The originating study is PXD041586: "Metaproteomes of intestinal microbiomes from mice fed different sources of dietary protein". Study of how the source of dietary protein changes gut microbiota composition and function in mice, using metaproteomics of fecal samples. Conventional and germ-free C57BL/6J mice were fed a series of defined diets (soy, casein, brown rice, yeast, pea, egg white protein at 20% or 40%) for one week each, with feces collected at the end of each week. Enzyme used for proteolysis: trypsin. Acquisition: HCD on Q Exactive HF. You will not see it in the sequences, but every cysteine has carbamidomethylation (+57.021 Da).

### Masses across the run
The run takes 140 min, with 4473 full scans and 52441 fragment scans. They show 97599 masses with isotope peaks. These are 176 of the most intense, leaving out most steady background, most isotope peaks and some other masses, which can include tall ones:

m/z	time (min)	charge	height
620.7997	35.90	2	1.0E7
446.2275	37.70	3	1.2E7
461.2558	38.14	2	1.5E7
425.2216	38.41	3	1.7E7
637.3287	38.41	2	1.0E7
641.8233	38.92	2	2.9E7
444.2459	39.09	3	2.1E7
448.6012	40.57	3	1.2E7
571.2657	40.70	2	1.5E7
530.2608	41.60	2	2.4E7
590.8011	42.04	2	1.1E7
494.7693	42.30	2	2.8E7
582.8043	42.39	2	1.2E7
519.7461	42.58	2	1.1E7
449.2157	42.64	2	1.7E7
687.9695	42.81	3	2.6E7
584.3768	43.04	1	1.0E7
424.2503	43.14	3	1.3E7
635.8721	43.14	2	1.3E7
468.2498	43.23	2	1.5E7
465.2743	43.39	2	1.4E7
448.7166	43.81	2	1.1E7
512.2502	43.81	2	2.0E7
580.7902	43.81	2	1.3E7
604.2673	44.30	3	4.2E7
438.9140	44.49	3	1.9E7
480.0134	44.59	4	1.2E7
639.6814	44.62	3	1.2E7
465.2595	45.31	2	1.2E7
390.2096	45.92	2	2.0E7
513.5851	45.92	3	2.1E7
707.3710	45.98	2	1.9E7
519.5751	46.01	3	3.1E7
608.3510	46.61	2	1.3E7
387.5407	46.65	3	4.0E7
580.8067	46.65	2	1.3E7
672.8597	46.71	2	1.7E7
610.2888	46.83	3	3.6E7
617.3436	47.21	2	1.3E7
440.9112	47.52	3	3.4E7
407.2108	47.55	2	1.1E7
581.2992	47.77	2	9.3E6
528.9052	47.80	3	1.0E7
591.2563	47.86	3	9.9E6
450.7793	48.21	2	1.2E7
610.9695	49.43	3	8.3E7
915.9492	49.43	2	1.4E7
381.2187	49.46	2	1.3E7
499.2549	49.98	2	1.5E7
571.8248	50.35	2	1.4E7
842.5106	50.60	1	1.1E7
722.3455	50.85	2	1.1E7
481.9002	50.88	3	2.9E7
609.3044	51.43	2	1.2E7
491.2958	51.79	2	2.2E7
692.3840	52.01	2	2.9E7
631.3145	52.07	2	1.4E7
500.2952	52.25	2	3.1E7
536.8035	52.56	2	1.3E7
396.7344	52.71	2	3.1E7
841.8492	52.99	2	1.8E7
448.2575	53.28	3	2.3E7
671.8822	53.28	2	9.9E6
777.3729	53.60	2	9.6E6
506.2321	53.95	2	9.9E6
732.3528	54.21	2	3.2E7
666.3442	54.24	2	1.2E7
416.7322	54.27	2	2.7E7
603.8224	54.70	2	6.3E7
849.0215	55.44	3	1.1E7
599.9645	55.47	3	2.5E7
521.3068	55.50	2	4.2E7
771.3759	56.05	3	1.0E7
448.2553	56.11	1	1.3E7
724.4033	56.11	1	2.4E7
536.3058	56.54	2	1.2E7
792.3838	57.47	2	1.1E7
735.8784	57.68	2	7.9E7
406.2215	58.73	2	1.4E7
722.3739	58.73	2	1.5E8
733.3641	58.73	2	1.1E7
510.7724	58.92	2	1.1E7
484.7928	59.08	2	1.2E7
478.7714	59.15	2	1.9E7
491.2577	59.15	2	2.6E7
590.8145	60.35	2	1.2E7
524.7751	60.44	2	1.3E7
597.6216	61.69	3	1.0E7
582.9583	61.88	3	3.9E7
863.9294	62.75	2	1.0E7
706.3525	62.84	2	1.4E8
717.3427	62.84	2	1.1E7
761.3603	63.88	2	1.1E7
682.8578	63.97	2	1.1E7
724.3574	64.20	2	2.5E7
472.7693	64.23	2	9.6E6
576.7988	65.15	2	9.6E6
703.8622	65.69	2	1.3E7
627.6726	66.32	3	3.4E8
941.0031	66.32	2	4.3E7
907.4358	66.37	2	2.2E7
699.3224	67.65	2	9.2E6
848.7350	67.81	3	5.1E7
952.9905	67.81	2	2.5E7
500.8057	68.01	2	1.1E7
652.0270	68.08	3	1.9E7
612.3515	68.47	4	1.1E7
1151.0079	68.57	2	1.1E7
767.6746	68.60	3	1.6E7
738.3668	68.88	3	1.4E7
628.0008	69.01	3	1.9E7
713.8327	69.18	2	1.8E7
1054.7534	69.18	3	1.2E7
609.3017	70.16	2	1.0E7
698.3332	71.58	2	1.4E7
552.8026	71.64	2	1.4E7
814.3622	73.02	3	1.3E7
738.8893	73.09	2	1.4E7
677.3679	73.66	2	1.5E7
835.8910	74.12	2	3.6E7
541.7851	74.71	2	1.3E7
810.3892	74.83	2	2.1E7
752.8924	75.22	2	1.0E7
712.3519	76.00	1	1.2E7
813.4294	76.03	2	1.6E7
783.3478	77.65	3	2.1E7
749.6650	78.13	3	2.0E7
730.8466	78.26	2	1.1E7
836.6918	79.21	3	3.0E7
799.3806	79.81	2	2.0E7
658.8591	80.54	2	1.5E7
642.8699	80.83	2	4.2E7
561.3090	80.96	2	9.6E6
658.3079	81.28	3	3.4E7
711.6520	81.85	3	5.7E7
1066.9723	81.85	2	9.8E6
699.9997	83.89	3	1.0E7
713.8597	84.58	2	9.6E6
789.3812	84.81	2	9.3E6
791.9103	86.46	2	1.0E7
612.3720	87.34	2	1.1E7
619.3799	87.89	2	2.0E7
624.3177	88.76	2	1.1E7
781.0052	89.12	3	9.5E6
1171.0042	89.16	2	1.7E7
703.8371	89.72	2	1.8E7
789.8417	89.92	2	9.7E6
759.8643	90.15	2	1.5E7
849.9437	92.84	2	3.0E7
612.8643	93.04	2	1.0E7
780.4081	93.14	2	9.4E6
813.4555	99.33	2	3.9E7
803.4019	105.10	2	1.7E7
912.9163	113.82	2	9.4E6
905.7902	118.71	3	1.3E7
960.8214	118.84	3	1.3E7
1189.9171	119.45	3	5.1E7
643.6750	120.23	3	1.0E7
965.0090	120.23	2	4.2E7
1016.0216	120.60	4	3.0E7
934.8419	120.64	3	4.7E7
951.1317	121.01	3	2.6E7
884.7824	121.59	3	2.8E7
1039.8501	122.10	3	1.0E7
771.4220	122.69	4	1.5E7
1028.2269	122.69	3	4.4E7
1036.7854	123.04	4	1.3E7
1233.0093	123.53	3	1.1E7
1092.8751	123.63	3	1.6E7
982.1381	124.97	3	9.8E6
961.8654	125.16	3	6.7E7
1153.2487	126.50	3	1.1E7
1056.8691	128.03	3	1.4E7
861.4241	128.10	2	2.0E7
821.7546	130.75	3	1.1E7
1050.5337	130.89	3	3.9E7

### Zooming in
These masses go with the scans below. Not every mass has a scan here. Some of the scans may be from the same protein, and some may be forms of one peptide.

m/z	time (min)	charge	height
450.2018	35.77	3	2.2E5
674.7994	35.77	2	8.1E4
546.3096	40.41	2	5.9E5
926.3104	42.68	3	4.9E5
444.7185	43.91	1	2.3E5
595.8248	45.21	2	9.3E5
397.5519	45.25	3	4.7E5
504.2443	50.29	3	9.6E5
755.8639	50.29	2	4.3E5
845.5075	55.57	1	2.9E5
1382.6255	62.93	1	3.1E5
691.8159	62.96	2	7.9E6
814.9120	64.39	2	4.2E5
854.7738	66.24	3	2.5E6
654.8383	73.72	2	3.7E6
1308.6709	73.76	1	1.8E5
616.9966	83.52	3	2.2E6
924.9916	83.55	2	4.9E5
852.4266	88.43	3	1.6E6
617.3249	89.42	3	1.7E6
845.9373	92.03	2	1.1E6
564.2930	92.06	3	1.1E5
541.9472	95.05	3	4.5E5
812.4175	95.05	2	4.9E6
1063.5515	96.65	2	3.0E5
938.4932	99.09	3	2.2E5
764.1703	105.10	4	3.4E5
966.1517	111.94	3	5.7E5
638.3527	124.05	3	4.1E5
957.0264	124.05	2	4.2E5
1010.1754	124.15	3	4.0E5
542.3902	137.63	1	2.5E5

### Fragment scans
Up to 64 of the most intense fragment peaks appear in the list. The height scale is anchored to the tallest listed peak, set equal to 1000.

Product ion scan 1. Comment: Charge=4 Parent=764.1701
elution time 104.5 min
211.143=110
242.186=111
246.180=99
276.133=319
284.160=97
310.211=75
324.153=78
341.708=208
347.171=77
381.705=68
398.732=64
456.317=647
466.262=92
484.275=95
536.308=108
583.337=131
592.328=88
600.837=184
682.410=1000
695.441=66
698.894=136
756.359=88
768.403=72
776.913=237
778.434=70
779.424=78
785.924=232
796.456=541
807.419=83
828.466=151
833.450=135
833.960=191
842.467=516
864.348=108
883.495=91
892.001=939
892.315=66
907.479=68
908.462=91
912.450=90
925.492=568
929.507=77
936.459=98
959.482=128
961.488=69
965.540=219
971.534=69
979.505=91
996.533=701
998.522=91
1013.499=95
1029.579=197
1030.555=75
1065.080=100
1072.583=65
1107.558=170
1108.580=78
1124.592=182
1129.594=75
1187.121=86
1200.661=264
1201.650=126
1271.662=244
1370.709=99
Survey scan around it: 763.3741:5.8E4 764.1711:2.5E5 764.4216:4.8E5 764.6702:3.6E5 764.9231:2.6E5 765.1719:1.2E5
What each peak is:
mz,ion
211.143,int. PL
242.186,b2+
246.180,y2+
276.133,int. FQ
284.160,int. PVS
310.211,int. PLV
324.153,int. PEP
341.708,y6++
347.171,int. FQA
398.732,y7++
456.317,y4+
466.262,b12+++
484.275,int. PVSSI
536.308,int. PEPLV
592.328,b10-NH3++
600.837,b10++
682.410,y6+
695.441,b6+
698.894,b12++
776.913,b14-H2O++
778.434,y7-H2O+
779.424,y7-NH3+
785.924,b14++
796.456,y7+
833.450,b15-H2O++
833.960,b15-NH3++
842.467,b15++
883.495,b16-NH3++
892.001,b16++
907.479,y8-H2O+
908.462,y8-NH3+
925.492,y8+
965.540,b17++
979.505,y9-NH3+
996.533,y9+
1029.579,b18++
1065.080,b19++
1107.558,y10-NH3+
1124.592,y10+
1129.594,b20++
1200.661,b10+
1271.662,y11+
1370.709,y12+
Plausible peptides:
1) IKKPLDFETQPVSSIVFQAENPEPLVK, 0.99
From: Cadherin-17 (Cdh17, Q9R100, Mus musculus)

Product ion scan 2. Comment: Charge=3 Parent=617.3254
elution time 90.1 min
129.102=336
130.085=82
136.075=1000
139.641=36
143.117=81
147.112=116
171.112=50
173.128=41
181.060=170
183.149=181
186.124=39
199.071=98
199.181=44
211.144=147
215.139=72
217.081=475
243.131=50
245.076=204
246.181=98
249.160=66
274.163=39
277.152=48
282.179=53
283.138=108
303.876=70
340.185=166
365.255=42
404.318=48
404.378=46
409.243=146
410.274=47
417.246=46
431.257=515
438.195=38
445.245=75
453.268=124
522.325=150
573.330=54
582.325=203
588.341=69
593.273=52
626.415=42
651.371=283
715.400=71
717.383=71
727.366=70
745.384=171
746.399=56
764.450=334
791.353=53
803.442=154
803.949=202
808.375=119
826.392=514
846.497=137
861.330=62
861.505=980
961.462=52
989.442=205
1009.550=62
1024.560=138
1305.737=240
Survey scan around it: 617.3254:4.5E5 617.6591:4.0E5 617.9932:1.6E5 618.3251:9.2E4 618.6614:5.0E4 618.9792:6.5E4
What each peak is:
mz,ion
129.102,y1-H2O+
130.085,y1-NH3+
136.075,imm Y
147.112,y1+
183.149,int. PL-CO
186.124,int. GK
211.144,int. PL
215.139,int. LE-CO
217.081,a2+
243.131,int. LE
245.076,b2+
246.181,y2+
249.160,int. IY-CO
277.152,int. IY
282.179,int. PLA
340.185,int. PLE
409.243,y3+
410.274,int. KPLA
431.257,y7++
445.245,int. PLAY
453.268,int. PLEI
522.325,y4+
651.371,y5+
715.400,int. PLEIYV
764.450,y6+
803.442,y14++
803.949,y14++ 13C
808.375,b8-H2O+
826.392,b8+
861.505,y7+
961.462,a9+
989.442,b9+
1024.560,y8+
1305.737,y11+
Plausible peptides:
1) DEN(deam)GKPLAYPLEIYVK, 0.95
From: Cadherin-17 (Cdh17, Q9R100, Mus musculus)

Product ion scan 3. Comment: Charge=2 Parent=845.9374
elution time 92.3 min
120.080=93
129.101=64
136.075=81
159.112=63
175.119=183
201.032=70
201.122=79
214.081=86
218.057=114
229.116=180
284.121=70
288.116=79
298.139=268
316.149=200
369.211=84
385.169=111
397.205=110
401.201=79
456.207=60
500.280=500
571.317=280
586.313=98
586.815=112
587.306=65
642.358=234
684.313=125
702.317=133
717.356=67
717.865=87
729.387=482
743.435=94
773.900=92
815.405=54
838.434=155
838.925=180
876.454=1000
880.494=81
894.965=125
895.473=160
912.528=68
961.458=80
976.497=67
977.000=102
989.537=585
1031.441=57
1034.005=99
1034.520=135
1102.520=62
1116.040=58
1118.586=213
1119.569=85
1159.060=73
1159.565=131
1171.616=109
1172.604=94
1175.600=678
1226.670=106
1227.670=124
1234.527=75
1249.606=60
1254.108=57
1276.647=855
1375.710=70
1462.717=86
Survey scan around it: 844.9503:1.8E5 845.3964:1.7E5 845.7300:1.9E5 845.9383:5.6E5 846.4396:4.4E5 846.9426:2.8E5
What each peak is:
mz,ion
120.080,imm F
175.119,y1+
201.122,a2+
229.116,b2+
288.116,int. TGE
298.139,b3-H2O+
316.149,b3+
397.205,b4-H2O+
401.201,int. TGEI
500.280,y4+
571.317,y5+
642.358,y6+
684.313,b7-H2O+
729.387,y7+
815.405,b8+
876.454,y8+
989.537,y9+
1118.586,y10+
1175.600,y11+
1276.647,y12+
1375.710,y13+
Plausible peptides:
1) IDSVTGEIFSAAPLDR, 0.99
From: Cadherin-17 (Cdh17, Q9R100, Mus musculus)

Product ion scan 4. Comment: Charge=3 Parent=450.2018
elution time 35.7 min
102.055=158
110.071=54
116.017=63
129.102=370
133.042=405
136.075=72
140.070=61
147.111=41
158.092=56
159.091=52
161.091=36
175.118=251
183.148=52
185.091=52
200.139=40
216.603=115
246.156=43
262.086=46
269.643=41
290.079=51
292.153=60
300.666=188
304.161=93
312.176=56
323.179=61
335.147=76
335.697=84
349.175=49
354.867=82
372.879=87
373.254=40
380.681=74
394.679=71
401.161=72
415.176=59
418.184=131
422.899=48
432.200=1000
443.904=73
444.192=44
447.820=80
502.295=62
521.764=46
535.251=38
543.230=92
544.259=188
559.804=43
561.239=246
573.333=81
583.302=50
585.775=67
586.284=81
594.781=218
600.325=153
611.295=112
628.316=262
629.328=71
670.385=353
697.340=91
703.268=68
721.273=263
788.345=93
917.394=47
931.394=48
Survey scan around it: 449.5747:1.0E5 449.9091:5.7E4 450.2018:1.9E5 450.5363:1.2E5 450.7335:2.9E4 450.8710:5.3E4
What each peak is:
mz,ion
102.055,imm E
133.042,a1+
158.092,y1-NH3+
175.118,y1+
216.603,y3++
262.086,b2+
290.079,int. CE
335.147,y2+
394.679,b6++
401.161,b3-NH3+
415.176,y3-NH3+
418.184,b3+
432.200,y3+
444.192,p-H2O+++
535.251,y8-H2O++
543.230,y4-H2O+
544.259,y8++
561.239,y4+
585.775,y9-H2O++
594.781,y9++
600.325,a5+
611.295,b5-NH3+
628.316,b5+
703.268,y5-H2O+
721.273,y5+
788.345,b6+
917.394,b7+
931.394,y7+
Plausible peptides:
1) CTRPICEPCR, 0.99
From: Keratin associated protein 2-21 (Krtap2-4, Q9D3H4, Mus musculus) (or a close relative), a common contaminant

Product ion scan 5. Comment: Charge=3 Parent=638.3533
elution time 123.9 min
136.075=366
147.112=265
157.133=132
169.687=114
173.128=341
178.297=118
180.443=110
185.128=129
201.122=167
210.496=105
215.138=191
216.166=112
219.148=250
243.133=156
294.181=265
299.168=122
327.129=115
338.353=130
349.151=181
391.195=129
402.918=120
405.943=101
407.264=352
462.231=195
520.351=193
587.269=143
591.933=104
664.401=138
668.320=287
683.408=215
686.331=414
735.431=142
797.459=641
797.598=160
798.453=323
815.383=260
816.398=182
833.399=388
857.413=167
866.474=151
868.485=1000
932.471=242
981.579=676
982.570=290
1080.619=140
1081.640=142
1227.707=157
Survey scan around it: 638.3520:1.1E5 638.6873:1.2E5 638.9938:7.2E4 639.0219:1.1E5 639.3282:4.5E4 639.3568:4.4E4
What each peak is:
mz,ion
136.075,imm Y
147.112,y1+
157.133,int. LA-CO
173.128,int. TV-CO
185.128,int. LA
201.122,int. TV
215.138,a2+
243.133,b2+
294.181,y2+
299.168,int. LAN
349.151,int. ANY
391.195,int. NYI
407.264,y3+
462.231,int. LANY
520.351,y4+
587.269,b5+
668.320,b6-H2O+
683.408,y5+
686.331,b6+
797.459,y6+
815.383,b7-H2O+
833.399,b7+
868.485,y7+
932.471,b8+
981.579,y8+
1227.707,y10+
Plausible peptides:
1) LEQDTVFVLANYILFK, 0.99
From: Alpha-1-antitrypsin 1-5 (Serpina1e, Q00898, Mus musculus)

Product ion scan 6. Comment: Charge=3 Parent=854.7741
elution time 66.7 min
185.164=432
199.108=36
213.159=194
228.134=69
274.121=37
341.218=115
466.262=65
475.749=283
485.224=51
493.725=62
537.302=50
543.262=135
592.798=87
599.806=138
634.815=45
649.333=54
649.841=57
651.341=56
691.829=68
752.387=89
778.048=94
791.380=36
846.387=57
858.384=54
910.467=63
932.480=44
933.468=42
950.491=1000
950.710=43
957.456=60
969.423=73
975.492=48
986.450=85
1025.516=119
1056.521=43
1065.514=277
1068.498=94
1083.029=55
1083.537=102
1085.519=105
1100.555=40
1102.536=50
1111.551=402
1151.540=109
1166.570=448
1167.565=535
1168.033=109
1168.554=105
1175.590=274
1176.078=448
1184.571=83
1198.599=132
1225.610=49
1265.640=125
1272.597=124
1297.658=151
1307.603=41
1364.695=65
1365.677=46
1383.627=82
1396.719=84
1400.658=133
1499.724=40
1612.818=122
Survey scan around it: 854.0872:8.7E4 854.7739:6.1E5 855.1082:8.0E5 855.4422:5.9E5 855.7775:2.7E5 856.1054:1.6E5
What each peak is:
mz,ion
185.164,a2+
199.108,int. PT
213.159,b2+
228.134,int. VQ
341.218,b3+
466.262,y4+
475.749,y9++
537.302,y5+
599.806,b11++
649.333,b12++
651.341,y6+
752.387,y7+
910.467,y17++
932.480,y9-H2O+
933.468,y9-NH3+
950.491,y9+
1025.516,y19++
1065.514,y10+
1083.029,y20++
1083.537,y20++ 13C
1102.536,y21-H2O++
1111.551,y21++
1166.570,y11+
1167.565,y11+ 13C
1175.590,y22++
1198.599,b11+
1265.640,y12+
1297.658,b12+
1364.695,y13+
1396.719,b13+
1612.818,b15+
Plausible peptides:
1) IVQGDTEGRLEVVTDPTTNAGYVK, 0.95
From: Cadherin-17 (Cdh17, Q9R100, Mus musculus)

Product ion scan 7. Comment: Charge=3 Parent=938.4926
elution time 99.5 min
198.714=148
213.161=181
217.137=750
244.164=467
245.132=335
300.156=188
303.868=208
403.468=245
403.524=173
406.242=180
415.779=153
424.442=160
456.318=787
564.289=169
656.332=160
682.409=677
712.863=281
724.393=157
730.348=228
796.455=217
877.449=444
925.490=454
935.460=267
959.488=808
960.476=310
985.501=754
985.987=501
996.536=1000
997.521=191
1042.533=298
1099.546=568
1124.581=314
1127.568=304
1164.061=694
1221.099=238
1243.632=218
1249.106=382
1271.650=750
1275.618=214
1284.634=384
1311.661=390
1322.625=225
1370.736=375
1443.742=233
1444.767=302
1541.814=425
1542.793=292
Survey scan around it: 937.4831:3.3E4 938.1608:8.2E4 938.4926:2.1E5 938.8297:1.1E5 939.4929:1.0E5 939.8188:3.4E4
Against scan 1, this peptide measures about 240.20 Da lighter. Shared peaks include scan 1's y4+, y6+, y7+, y8+, y9+, y10+, y11+ and y12+. Shifted by that mass: scan 1's b10+ to 960.476 (b8+ here).
What each peak is:
mz,ion
456.318,y4+
682.409,y6+
796.455,y7+
925.490,y8+
960.476,b8+
996.536,y9+
1042.533,y19++
1124.581,y10+
1243.632,b11+
1271.650,y11+
1275.618,b23-H2O++
1284.634,b23++
1370.736,y12+
1443.742,b13+
1542.793,b14+
Plausible peptides:
1) KPLDFETQ(deam)PVSSIVFQAENPEPLVK, 0.60
2) KPLDFETQPVSSIVFQAENPEPLVK at M+1, 0.15
3) another sequence or form, 0.25
Deamidation and a 13C precursor both add about 1 Da.
From: Cadherin-17 (Cdh17, Q9R100, Mus musculus), if the peptide is right

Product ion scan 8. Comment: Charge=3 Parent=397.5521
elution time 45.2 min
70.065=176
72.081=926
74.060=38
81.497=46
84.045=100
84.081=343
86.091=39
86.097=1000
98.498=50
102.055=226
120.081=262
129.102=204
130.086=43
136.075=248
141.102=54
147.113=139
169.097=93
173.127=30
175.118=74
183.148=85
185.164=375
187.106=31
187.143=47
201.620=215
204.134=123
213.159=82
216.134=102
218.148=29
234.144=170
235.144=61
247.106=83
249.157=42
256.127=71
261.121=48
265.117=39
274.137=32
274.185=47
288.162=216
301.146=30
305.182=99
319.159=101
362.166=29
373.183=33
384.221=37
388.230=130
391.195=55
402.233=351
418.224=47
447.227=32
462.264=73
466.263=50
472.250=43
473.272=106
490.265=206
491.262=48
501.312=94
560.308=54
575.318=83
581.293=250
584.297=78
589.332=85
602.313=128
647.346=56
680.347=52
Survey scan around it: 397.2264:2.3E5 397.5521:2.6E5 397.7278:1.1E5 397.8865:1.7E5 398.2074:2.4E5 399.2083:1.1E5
What each peak is:
mz,ion
70.065,imm P
74.060,y1++
84.045,imm E-H2O
84.081,imm K-NH3
102.055,imm E
129.102,y1-H2O+
130.086,y1-NH3+
147.113,y1+
201.620,y4++
216.134,b2+
234.144,y2+
384.221,y4-H2O+
402.233,y4+
473.272,b4+
560.308,b5+
Plausible peptides:
1) KSEKSTGAAPSK, 0.70
2) KSEKSTGAPASK, 0.20
These differ by one swap of neighbours.
From: Methyltransferase-like protein 17, mitochondrial (CFC21_088512, A0A9R1IJR1, Triticum aestivum), if the peptide is right

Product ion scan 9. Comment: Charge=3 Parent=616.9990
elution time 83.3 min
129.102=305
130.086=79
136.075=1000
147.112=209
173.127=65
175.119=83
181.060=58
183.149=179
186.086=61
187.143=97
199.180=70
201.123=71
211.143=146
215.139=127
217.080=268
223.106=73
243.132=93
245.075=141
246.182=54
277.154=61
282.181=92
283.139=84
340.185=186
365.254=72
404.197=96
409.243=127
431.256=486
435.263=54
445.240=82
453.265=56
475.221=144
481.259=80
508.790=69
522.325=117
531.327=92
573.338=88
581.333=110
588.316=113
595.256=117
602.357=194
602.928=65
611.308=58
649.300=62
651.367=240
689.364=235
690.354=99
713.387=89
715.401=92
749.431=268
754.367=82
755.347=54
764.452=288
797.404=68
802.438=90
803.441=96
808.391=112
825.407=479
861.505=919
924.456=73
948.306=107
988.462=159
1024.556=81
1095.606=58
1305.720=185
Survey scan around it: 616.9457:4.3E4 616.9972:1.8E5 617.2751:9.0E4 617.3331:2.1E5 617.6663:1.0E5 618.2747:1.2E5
Against scan 2, this peptide measures about 0.98 Da lighter. Recurring here: scan 2's y2+, y3+, y4+, y5+, y6+, y7+, y7++ and y8+. Moved by the same mass: scan 2's b8+ to 825.407, b9+ to 988.462.
What each peak is:
mz,ion
129.102,y1-H2O+
130.086,y1-NH3+
136.075,imm Y
147.112,y1+
183.149,int. PL-CO
211.143,int. PL
215.139,int. LE-CO
217.080,a2+
243.132,int. LE
245.075,b2+
246.182,y2+
277.154,int. IY
282.181,int. PLA
340.185,int. PLE
404.197,b8-H2O++
409.243,y3+
431.256,y7++
445.240,int. PLAY
453.265,int. PLEI
522.325,y4+
651.367,y5+
715.401,int. PLEIYV
754.367,b7+
764.452,y6+
808.391,b8-NH3+
825.407,b8+
861.505,y7+
988.462,b9+
1024.556,y8+
1095.606,y9+
Plausible peptides:
1) DENGKPLAYPLEIYVK, 0.99
From: Cadherin-17 (Cdh17, Q9R100, Mus musculus)

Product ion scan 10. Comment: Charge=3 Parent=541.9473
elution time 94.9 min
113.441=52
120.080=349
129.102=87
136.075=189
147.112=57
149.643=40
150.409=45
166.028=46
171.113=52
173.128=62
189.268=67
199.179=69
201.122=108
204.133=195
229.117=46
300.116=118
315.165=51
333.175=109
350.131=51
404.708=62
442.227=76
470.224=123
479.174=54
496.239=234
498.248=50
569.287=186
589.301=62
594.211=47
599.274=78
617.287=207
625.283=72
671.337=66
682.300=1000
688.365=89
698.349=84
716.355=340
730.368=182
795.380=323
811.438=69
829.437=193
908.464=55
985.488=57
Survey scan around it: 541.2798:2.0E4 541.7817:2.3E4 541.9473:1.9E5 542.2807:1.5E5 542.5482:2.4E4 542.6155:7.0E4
What each peak is:
mz,ion
120.080,imm F
129.102,y1-H2O+
136.075,imm Y
147.112,y1+
171.113,int. GL
204.133,y2+
300.116,int. PSD
315.165,y3-H2O+
333.175,y3+
350.131,int. GEY
470.224,int. PSDGL
479.174,int. GEYE
496.239,y4+
569.287,b6+
617.287,int. PSDGLF
625.283,y5+
682.300,y6+
688.365,a7+
698.349,b7-H2O+
716.355,b7+
795.380,y7+
811.438,b8-H2O+
829.437,b8+
908.464,y8+
Plausible peptides:
1) VPSDGLFLIGEYEGK, 0.99
From: Cadherin-17 (Cdh17, Q9R100, Mus musculus)

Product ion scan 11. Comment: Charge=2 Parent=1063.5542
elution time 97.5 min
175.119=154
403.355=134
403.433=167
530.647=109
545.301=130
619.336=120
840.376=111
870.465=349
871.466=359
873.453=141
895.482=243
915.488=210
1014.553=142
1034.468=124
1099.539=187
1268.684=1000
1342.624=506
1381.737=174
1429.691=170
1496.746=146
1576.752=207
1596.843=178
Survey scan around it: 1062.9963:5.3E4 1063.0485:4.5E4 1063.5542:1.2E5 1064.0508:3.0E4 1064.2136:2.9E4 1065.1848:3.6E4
What each peak is: no assignments
Plausible peptides: none found

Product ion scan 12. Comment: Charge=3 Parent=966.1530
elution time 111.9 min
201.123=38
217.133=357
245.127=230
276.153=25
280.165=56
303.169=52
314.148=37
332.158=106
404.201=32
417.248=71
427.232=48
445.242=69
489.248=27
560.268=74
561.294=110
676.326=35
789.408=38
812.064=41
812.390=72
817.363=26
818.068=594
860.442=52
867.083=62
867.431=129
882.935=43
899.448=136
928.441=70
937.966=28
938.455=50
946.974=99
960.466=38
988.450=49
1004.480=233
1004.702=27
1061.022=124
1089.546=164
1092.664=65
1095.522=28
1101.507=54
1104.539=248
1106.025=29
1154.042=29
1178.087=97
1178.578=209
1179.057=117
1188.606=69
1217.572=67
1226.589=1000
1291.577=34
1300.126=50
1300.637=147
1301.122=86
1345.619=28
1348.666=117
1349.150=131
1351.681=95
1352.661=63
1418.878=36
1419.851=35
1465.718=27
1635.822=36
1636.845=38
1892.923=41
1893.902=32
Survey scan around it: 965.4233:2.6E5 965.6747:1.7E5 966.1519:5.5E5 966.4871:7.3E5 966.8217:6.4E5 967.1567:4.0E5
What each peak is:
mz,ion
201.123,b2+
217.133,int. PF-CO
245.127,int. PF
276.153,y2+
280.165,b3-H2O+
314.148,int. SPF-H2O
332.158,int. SPF
417.248,a4+
427.232,b4-H2O+
445.242,b4+
489.248,int. PFPF
560.268,int. PFSID
561.294,y4+
676.326,y5+
789.408,y6+
860.442,y7+
867.083,y22+++
882.935,y15++
937.966,y16-H2O++
938.455,y16-NH3++
946.974,y16++
960.466,p-NH3+++
1004.480,y17++
1061.022,y18++
1089.546,y9+
1095.522,y19-H2O++
1104.539,y19++
1178.087,y20++
1178.578,y20++ 13C
1188.606,y10+
1226.589,y21++
1300.126,y22++
1300.637,y22++ 13C
1348.666,y23++
1351.681,y11+
1635.822,y14+
1892.923,y16+
Plausible peptides:
1) LSPFPFSIDQEGNIYVTQALDREEK, 0.99
From: Cadherin-17 (Cdh17, Q9R100, Mus musculus)

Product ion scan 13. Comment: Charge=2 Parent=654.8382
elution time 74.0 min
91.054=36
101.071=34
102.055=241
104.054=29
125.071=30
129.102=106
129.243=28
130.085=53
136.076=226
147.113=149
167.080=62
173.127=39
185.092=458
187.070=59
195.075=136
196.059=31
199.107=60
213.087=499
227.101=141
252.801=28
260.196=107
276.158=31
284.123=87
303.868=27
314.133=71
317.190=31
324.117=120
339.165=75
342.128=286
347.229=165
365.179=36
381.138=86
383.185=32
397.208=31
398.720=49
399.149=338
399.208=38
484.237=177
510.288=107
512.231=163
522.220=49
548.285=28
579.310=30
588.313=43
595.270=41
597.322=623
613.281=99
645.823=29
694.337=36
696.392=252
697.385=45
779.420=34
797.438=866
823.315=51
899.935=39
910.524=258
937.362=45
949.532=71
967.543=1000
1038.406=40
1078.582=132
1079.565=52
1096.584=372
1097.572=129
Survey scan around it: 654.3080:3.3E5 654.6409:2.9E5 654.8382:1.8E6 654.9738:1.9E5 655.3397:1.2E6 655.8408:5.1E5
What each peak is:
mz,ion
102.055,imm E
129.102,y1-H2O+
130.085,y1-NH3+
136.076,imm Y
147.113,y1+
185.092,a2+
187.070,int. EG
195.075,b2-H2O+
199.107,int. PE-CO
213.087,b2+
227.101,int. PE
260.196,y2+
284.123,int. PEG
314.133,a3+
324.117,b3-H2O+
342.128,b3+
347.229,y3+
381.138,b4-H2O+
397.208,int. PEGL
399.149,b4+
484.237,a5+
510.288,y4+
512.231,b5+
579.310,y5-H2O+
588.313,y11-H2O++
595.270,b6-H2O+
597.322,y5+
613.281,b6+
694.337,b7-H2O+
696.392,y6+
779.420,y7-H2O+
797.438,y7+
910.524,y8+
949.532,y9-H2O+
967.543,y9+
1078.582,y10-H2O+
1079.565,y10-NH3+
1096.584,y10+
Plausible peptides:
1) DPEGLTVSYSLK, 0.99
From: Cadherin-17 (Cdh17, Q9R100, Mus musculus)

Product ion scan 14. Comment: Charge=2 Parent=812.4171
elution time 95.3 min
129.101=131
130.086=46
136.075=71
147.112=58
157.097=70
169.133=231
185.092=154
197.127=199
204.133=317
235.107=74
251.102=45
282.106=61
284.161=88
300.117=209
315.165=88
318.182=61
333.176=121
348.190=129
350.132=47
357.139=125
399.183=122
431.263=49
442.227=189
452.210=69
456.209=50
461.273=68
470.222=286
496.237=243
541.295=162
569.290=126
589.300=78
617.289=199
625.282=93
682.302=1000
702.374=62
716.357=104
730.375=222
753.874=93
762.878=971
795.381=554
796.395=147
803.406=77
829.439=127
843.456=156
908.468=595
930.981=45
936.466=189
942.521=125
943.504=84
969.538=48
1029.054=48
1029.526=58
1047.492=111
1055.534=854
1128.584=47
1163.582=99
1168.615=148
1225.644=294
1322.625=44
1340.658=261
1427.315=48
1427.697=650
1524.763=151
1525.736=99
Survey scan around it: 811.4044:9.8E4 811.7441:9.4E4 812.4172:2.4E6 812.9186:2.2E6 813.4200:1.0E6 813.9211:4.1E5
Same neutral mass as scan 10, at another charge and at about the same time. Recurring here: that scan's y1+, y2+, y3+, y4+, y5+, y6+, y7+ and y8+.
What each peak is:
mz,ion
129.101,y1-H2O+
130.086,y1-NH3+
136.075,imm Y
147.112,y1+
157.097,int. PS-CO
169.133,a2+
185.092,int. PS
197.127,b2+
204.133,y2+
282.106,int. PSD-H2O
284.161,b3+
300.117,int. PSD
315.165,y3-H2O+
318.182,int. GLF
333.176,y3+
350.132,int. GEY
357.139,int. PSDG
399.183,b4+
431.263,int. GLFL
456.209,b5+
470.222,int. PSDGL
496.237,y4+
541.295,a6+
569.290,b6+
617.289,int. PSDGLF
625.282,y5+
682.302,y6+
716.357,b7+
753.874,y14-H2O++
762.878,y14++
795.381,y7+
803.406,p-H2O++
829.439,b8+
908.468,y8+
942.521,b9+
1055.534,y9+
1128.584,b11+
1168.615,y10+
1225.644,y11+
1340.658,y12+
1427.697,y13+
1524.763,y14+
Plausible peptides:
1) VPSDGLFLIGEYEGK, 0.99
From: Cadherin-17 (Cdh17, Q9R100, Mus musculus)

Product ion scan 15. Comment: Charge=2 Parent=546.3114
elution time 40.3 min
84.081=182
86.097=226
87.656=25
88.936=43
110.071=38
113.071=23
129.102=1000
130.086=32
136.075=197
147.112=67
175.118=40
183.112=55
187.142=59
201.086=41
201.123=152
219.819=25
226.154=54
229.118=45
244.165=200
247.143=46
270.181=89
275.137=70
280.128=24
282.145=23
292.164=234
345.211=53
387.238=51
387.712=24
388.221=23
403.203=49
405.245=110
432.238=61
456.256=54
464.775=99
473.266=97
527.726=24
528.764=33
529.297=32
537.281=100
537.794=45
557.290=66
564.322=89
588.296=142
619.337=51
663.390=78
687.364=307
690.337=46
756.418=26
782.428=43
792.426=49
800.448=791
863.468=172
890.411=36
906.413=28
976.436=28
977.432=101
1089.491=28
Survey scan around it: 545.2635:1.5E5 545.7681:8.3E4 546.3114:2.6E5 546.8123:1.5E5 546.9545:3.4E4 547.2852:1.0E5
What each peak is:
mz,ion
84.081,imm K-NH3
86.097,imm L/I
129.102,y1-H2O+
130.086,y1-NH3+
136.075,imm Y
147.112,y1+
226.154,y2-H2O+
244.165,y2+
275.137,b2-NH3+
292.164,b2+
345.211,y3+
387.238,b3-H2O+
388.221,b3-NH3+
405.245,b3+
456.256,y8-NH3++
464.775,y8++
473.266,y4+
537.794,p-NH3++
588.296,y5+
619.337,b5+
687.364,y6+
782.428,y7-H2O+
800.448,y7+
Plausible peptides:
1) YKLVDQTPK, 0.99
From: Cadherin-17 (Cdh17, Q9R100, Mus musculus)

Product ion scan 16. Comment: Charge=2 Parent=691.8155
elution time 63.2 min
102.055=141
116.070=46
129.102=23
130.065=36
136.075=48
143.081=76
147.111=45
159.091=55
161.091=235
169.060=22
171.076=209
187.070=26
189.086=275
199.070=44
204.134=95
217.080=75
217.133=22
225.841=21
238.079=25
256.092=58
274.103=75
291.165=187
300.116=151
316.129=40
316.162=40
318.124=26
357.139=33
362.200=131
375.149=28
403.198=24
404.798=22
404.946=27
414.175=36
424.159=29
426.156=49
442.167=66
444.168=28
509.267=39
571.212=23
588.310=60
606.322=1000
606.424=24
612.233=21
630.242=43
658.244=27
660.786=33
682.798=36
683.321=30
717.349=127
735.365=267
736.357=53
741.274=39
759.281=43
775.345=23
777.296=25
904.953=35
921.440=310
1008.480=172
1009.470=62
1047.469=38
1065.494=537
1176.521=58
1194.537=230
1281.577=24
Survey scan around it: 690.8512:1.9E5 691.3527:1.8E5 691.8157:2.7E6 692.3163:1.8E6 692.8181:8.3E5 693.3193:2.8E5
What each peak is:
mz,ion
102.055,imm E
129.102,y1-H2O+
147.111,y1+
159.091,imm W
161.091,a2+
169.060,int. EG-H2O
171.076,b2-H2O+
187.070,int. EG
189.086,b2+
199.070,int. SE-H2O
204.134,y2+
217.080,int. SE
256.092,int. SEG-H2O
274.103,int. SEG
291.165,y3+
300.116,b3-H2O+
316.129,int. WE
316.162,int. PFA
318.124,b3+
357.139,b4-H2O+
362.200,y4+
375.149,b4+
403.198,int. PFAS
444.168,b5-H2O+
509.267,y5+
588.310,y6-H2O+
606.322,y6+
630.242,b6-H2O+
682.798,p-H2O++
717.349,y7-H2O+
735.365,y7+
759.281,b7-H2O+
777.296,b7+
921.440,y8+
1008.480,y9+
1047.469,y10-H2O+
1065.494,y10+
1176.521,y11-H2O+
1194.537,y11+
1281.577,y12+
Plausible peptides:
1) TSEGSWEPFASGK, 0.99
From: Transthyretin (Ttr, P07309, Mus musculus)

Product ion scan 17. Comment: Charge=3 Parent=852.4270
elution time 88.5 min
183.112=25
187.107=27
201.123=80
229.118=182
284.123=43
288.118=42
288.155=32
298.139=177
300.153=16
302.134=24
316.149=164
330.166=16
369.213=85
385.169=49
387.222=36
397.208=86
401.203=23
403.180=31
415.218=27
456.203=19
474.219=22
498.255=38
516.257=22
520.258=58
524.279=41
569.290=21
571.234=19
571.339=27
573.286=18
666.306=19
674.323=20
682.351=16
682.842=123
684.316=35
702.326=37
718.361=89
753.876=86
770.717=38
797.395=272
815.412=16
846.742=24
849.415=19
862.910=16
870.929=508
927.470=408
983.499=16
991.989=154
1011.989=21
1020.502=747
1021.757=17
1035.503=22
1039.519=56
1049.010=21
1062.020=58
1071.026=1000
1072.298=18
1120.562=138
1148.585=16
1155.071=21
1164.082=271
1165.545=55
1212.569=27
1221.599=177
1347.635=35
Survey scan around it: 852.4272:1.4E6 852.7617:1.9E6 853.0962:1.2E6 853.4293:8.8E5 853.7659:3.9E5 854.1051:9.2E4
Relative to scan 3, this peptide measures about 864.40 Da heavier. The peaks in common include that scan's b2+, b3+ and b8+. Shifted by that mass: scan 3's y1+ to 1039.519 (y8+ here).
What each peak is:
mz,ion
187.107,int. SV
201.123,a2+
229.118,b2+
284.123,int. DSV-H2O
288.118,int. TGE
288.155,a3+
298.139,b3-H2O+
300.153,int. GEI
302.134,int. DSV
316.149,b3+
387.222,a4+
397.208,b4-H2O+
401.203,int. TGEI
403.180,int. DSVT
415.218,b4+
498.255,b5-H2O+
520.258,y8++
524.279,y4+
573.286,b6+
674.323,y11-NH3++
682.842,y11++
684.316,b7-H2O+
702.326,b7+
718.361,y12++
753.876,y13++
797.395,y14++
815.412,b8+
846.742,p-NH3+++
870.929,y15++
927.470,y16++
991.989,y17++
1011.989,y18-NH3++
1020.502,y18++
1039.519,y8+
1062.020,y19-H2O++
1071.026,y19++
1155.071,y21-H2O++
1164.082,y21++
1221.599,y22++
1347.635,y11-NH3+
Plausible peptides:
1) IDSVTGEIFSAAPLDRETESVYR, 0.99
From: Cadherin-17 (Cdh17, Q9R100, Mus musculus)

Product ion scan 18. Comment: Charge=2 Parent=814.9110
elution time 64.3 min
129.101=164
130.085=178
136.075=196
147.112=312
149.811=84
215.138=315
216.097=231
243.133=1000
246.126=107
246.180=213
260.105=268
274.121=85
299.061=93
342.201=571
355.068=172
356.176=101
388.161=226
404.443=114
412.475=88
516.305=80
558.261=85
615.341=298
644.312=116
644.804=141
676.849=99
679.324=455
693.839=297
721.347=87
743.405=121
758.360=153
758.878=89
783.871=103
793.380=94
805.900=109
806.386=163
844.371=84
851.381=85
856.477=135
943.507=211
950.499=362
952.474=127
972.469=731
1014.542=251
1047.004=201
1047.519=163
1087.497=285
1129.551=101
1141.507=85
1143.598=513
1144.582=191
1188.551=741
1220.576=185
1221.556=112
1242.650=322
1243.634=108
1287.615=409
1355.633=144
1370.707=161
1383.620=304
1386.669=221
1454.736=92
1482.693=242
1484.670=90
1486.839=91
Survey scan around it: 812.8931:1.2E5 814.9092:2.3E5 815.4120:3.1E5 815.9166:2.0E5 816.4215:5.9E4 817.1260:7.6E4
What each peak is:
mz,ion
129.101,y1-H2O+
130.085,y1-NH3+
136.075,imm Y
147.112,y1+
215.138,a2+
216.097,int. TN
243.133,b2+
246.180,y2+
342.201,b3+
644.312,y12++
679.324,b6+
693.839,y13++
758.360,y14++
805.900,p-H2O++
806.386,p-NH3++
950.499,y9+
1087.497,y10+
1188.551,y11+
1220.576,b12+
1287.615,y12+
1355.633,a13+
1383.620,b13+
1386.669,y13+
1482.693,b14+
Plausible peptides:
1) LEVVTDPTTNAGYVK with a sodium ion in place of a proton (+21.982 Da); the site is not settled, 0.90
From: Cadherin-17 (Cdh17, Q9R100, Mus musculus)

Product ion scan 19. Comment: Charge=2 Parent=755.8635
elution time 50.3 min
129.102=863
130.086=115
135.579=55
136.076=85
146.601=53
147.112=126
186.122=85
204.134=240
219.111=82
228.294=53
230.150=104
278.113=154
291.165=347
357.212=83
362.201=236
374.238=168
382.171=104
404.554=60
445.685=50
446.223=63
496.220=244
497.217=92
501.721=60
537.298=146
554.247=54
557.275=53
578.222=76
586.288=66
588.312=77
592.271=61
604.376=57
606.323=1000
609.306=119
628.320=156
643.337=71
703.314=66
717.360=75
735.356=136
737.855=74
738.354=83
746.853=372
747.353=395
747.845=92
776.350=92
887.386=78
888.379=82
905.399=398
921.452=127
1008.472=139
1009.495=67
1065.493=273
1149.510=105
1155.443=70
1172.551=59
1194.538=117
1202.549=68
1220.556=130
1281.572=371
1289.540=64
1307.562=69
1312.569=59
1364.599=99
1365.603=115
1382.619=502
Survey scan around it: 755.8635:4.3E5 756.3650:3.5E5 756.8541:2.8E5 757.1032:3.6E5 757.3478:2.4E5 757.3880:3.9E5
Compared with scan 16, this peptide measures about 128.10 Da heavier. The peaks in common include scan 16's y4+, y6+, y7+, y8+, y9+, y10+, y11+ and y12+. Moved by the same mass: that scan's b3+ to 446.223 (b4+ here), b7+ to 905.399 (b8+ here).
What each peak is:
mz,ion
129.102,y1-H2O+
130.086,y1-NH3+
147.112,y1+
186.122,y2-H2O+
204.134,y2+
219.111,int. FA
230.150,b2+
291.165,y3+
362.201,y4+
446.223,b4+
496.220,y9-NH3++
501.721,b9++
588.312,y6-H2O+
606.323,y6+
717.360,y7-H2O+
735.356,y7+
746.853,p-H2O++
747.353,p-NH3++
776.350,b7+
887.386,b8-H2O+
888.379,b8-NH3+
905.399,b8+
921.452,y8+
1008.472,y9+
1065.493,y10+
1149.510,b10+
1194.538,y11+
1202.549,b11-H2O+
1220.556,b11+
1281.572,y12+
1364.599,b13+
1365.603,y13-NH3+
1382.619,y13+
Plausible peptides:
1) KTSEGSWEPFASGK, 0.99
From: Transthyretin (Ttr, P07309, Mus musculus)

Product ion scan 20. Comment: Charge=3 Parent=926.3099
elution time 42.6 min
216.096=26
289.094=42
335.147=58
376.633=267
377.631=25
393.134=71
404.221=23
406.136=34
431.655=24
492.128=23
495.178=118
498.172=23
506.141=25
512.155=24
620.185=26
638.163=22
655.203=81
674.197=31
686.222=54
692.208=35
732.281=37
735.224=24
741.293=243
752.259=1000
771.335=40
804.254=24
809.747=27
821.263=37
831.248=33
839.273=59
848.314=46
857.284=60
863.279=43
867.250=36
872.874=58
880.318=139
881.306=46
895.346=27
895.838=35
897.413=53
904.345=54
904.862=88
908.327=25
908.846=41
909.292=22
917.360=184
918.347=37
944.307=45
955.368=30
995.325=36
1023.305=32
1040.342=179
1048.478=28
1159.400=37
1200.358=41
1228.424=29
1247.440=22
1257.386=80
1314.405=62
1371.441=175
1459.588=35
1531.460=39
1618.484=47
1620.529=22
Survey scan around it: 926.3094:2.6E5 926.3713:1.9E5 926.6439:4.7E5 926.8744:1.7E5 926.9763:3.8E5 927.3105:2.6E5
What each peak is:
mz,ion
216.096,int. SQ
289.094,int. CQ
335.147,y2+
376.633,y5++
406.136,b4+
495.178,y3+
506.141,int. GCCQ
512.155,y7-NH3++
655.203,y4+
686.222,y11++
692.208,b7-H2O+
735.224,y5-NH3+
752.259,y5+
809.747,y13++
839.273,b8-H2O+
857.284,b8+
863.279,y6-NH3+
880.318,y6+
944.307,b9+
1023.305,y7-NH3+
1040.342,y7+
1159.400,b11+
1200.358,y8+
1228.424,b12-H2O+
1257.386,y9+
1314.405,y10+
1371.441,y11+
1531.460,y12+
1618.484,y13+
Plausible peptides:
1) TGSCCGSFSSQSCGGGCCQPCCCR, 0.99
From: Keratin associated protein 2-21 (Krtap2-4, Q9D3H4, Mus musculus) (or a close relative), a common contaminant

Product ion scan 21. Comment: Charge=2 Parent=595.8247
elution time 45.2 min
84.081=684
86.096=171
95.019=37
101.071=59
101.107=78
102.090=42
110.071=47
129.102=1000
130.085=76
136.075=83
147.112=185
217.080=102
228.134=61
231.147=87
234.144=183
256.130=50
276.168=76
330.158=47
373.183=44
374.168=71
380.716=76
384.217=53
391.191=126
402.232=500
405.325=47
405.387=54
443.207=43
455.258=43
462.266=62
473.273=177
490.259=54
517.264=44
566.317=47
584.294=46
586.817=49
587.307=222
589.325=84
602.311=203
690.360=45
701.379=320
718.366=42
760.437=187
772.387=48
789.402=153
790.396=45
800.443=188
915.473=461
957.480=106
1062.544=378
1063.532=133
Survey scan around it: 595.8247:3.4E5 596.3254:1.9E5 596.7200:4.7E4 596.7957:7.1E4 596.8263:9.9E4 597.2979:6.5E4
What each peak is:
mz,ion
84.081,imm K-NH3
101.107,a1+
129.102,y1-H2O+
130.085,y1-NH3+
147.112,y1+
234.144,y2+
256.130,int. APS
384.217,y4-H2O+
402.232,y4+
455.258,b4-H2O+
473.273,b4+
586.817,p-H2O++
587.307,p-NH3++
718.366,b7+
772.387,b8-NH3+
789.402,b8+
1062.544,y11+
Plausible peptides:
1) KSEKSTGAAPSK, 0.85
2) KSEKSTGAPASK, 0.15
These differ by one swap of neighbours.
From: Methyltransferase-like protein 17, mitochondrial (CFC21_088512, A0A9R1IJR1, Triticum aestivum)

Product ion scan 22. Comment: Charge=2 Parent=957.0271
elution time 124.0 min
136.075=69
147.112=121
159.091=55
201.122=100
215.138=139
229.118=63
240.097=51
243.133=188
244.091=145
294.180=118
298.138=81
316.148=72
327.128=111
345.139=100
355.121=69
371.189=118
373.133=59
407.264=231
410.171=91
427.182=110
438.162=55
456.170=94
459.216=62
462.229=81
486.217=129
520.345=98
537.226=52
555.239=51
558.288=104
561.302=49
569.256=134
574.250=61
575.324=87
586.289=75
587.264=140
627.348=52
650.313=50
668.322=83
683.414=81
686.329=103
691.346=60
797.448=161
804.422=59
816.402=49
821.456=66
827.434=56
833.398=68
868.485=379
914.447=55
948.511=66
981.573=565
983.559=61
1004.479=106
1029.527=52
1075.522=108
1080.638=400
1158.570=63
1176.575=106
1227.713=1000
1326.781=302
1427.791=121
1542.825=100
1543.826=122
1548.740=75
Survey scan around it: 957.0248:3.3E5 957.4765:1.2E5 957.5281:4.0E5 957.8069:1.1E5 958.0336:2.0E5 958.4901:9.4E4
Same neutral mass as scan 5, in a different charge state and at about the same time. Shared peaks include that scan's y2+, y3+, y4+, y5+, y6+, y7+, y8+ and y10+.
What each peak is:
mz,ion
136.075,imm Y
147.112,y1+
201.122,int. TV
215.138,a2+
243.133,b2+
244.091,int. QD
294.180,y2+
298.138,int. DTV-H2O
316.148,int. DTV
327.128,int. QDT-H2O
345.139,int. QDT
355.121,int. EQD-H2O
371.189,b3+
373.133,int. EQD
407.264,y3+
462.229,int. LANY
486.217,b4+
520.345,y4+
569.256,b5-H2O+
587.264,b5+
668.322,b6-H2O+
683.414,y5+
686.329,b6+
797.448,y6+
827.434,y14-NH3++
833.398,b7+
868.485,y7+
914.447,b8-H2O+
948.511,p-NH3++
981.573,y8+
1080.638,y9+
1227.713,y10+
1326.781,y11+
1542.825,y13+
1543.826,y13+ 13C
Plausible peptides:
1) LEQDTVFVLANYILFK, 0.99
From: Alpha-1-antitrypsin 1-5 (Serpina1e, Q00898, Mus musculus)

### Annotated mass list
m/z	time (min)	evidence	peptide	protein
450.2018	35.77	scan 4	CTRPICEPCR	Krtap2-4 (or a close relative), a contaminant
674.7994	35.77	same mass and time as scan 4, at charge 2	CTRPICEPCR	Krtap2-4 (or a close relative), a contaminant
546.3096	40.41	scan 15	YKLVDQTPK	Cdh17
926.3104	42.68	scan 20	TGSCCGSFSSQSCGGGCCQPCCCR	Krtap2-4 (or a close relative), a contaminant
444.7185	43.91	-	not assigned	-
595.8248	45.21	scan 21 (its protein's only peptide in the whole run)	KSEKSTGAAPSK	Methyltransferase-like protein 17, mitochondrial (A0A9R1IJR1) (rests on one peptide)
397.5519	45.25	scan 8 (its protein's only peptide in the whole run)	KSEKSTGAAPSK (uncertain)	Methyltransferase-like protein 17, mitochondrial (A0A9R1IJR1), if the peptide is right (rests on one peptide)
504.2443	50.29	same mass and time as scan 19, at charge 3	KTSEGSWEPFASGK	Ttr
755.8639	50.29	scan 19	KTSEGSWEPFASGK	Ttr
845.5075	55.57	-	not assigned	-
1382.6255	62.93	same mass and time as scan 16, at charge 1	TSEGSWEPFASGK	Ttr
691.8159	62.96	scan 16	TSEGSWEPFASGK	Ttr
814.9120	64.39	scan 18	LEVVTDPTTNAGYVK plus a sodium ion in place of a proton (+21.982 Da), site not determined	Cdh17
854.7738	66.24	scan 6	IVQGDTEGRLEVVTDPTTNAGYVK	Cdh17
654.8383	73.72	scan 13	DPEGLTVSYSLK	Cdh17
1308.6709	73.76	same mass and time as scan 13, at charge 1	DPEGLTVSYSLK	Cdh17
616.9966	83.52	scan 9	DENGKPLAYPLEIYVK	Cdh17
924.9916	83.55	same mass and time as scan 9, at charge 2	DENGKPLAYPLEIYVK	Cdh17
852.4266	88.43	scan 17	IDSVTGEIFSAAPLDRETESVYR	Cdh17
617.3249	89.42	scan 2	DEN(deam)GKPLAYPLEIYVK	Cdh17
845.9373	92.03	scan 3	IDSVTGEIFSAAPLDR	Cdh17
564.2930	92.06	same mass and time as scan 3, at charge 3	IDSVTGEIFSAAPLDR	Cdh17
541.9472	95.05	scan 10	VPSDGLFLIGEYEGK	Cdh17
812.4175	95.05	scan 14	VPSDGLFLIGEYEGK	Cdh17
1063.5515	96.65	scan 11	not assigned	-
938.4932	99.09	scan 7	KPLDFETQ(deam)PVSSIVFQAENPEPLVK (uncertain)	Cdh17, if the peptide is right
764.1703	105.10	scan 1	IKKPLDFETQPVSSIVFQAENPEPLVK	Cdh17
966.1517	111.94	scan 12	LSPFPFSIDQEGNIYVTQALDREEK	Cdh17
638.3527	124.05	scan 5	LEQDTVFVLANYILFK	Serpina1e
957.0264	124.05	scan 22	LEQDTVFVLANYILFK	Serpina1e
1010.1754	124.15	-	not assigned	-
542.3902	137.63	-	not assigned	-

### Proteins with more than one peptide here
- Scans 1, 2, 3, 6, 9, 10, 12, 13, 14, 15, 17 and 18: 10 peptides of Cadherin-17 (Cdh17, Q9R100, Mus musculus). These scans cover residues 278-302, 313-328, 378-401, 490-540, 591-602 and 611-633 of its 827 residues. Scan 7 may belong here too.
- Scans 4 and 20: 2 peptides of Keratin associated protein 2-21 (Krtap2-4, Q9D3H4, Mus musculus), a common contaminant. These scans cover residues 2-25 and 49-58 of its 131 residues.
- Scans 16 and 19: 2 peptides of Transthyretin (Ttr, P07309, Mus musculus). These scans cover residues 55-68 of its 147 residues.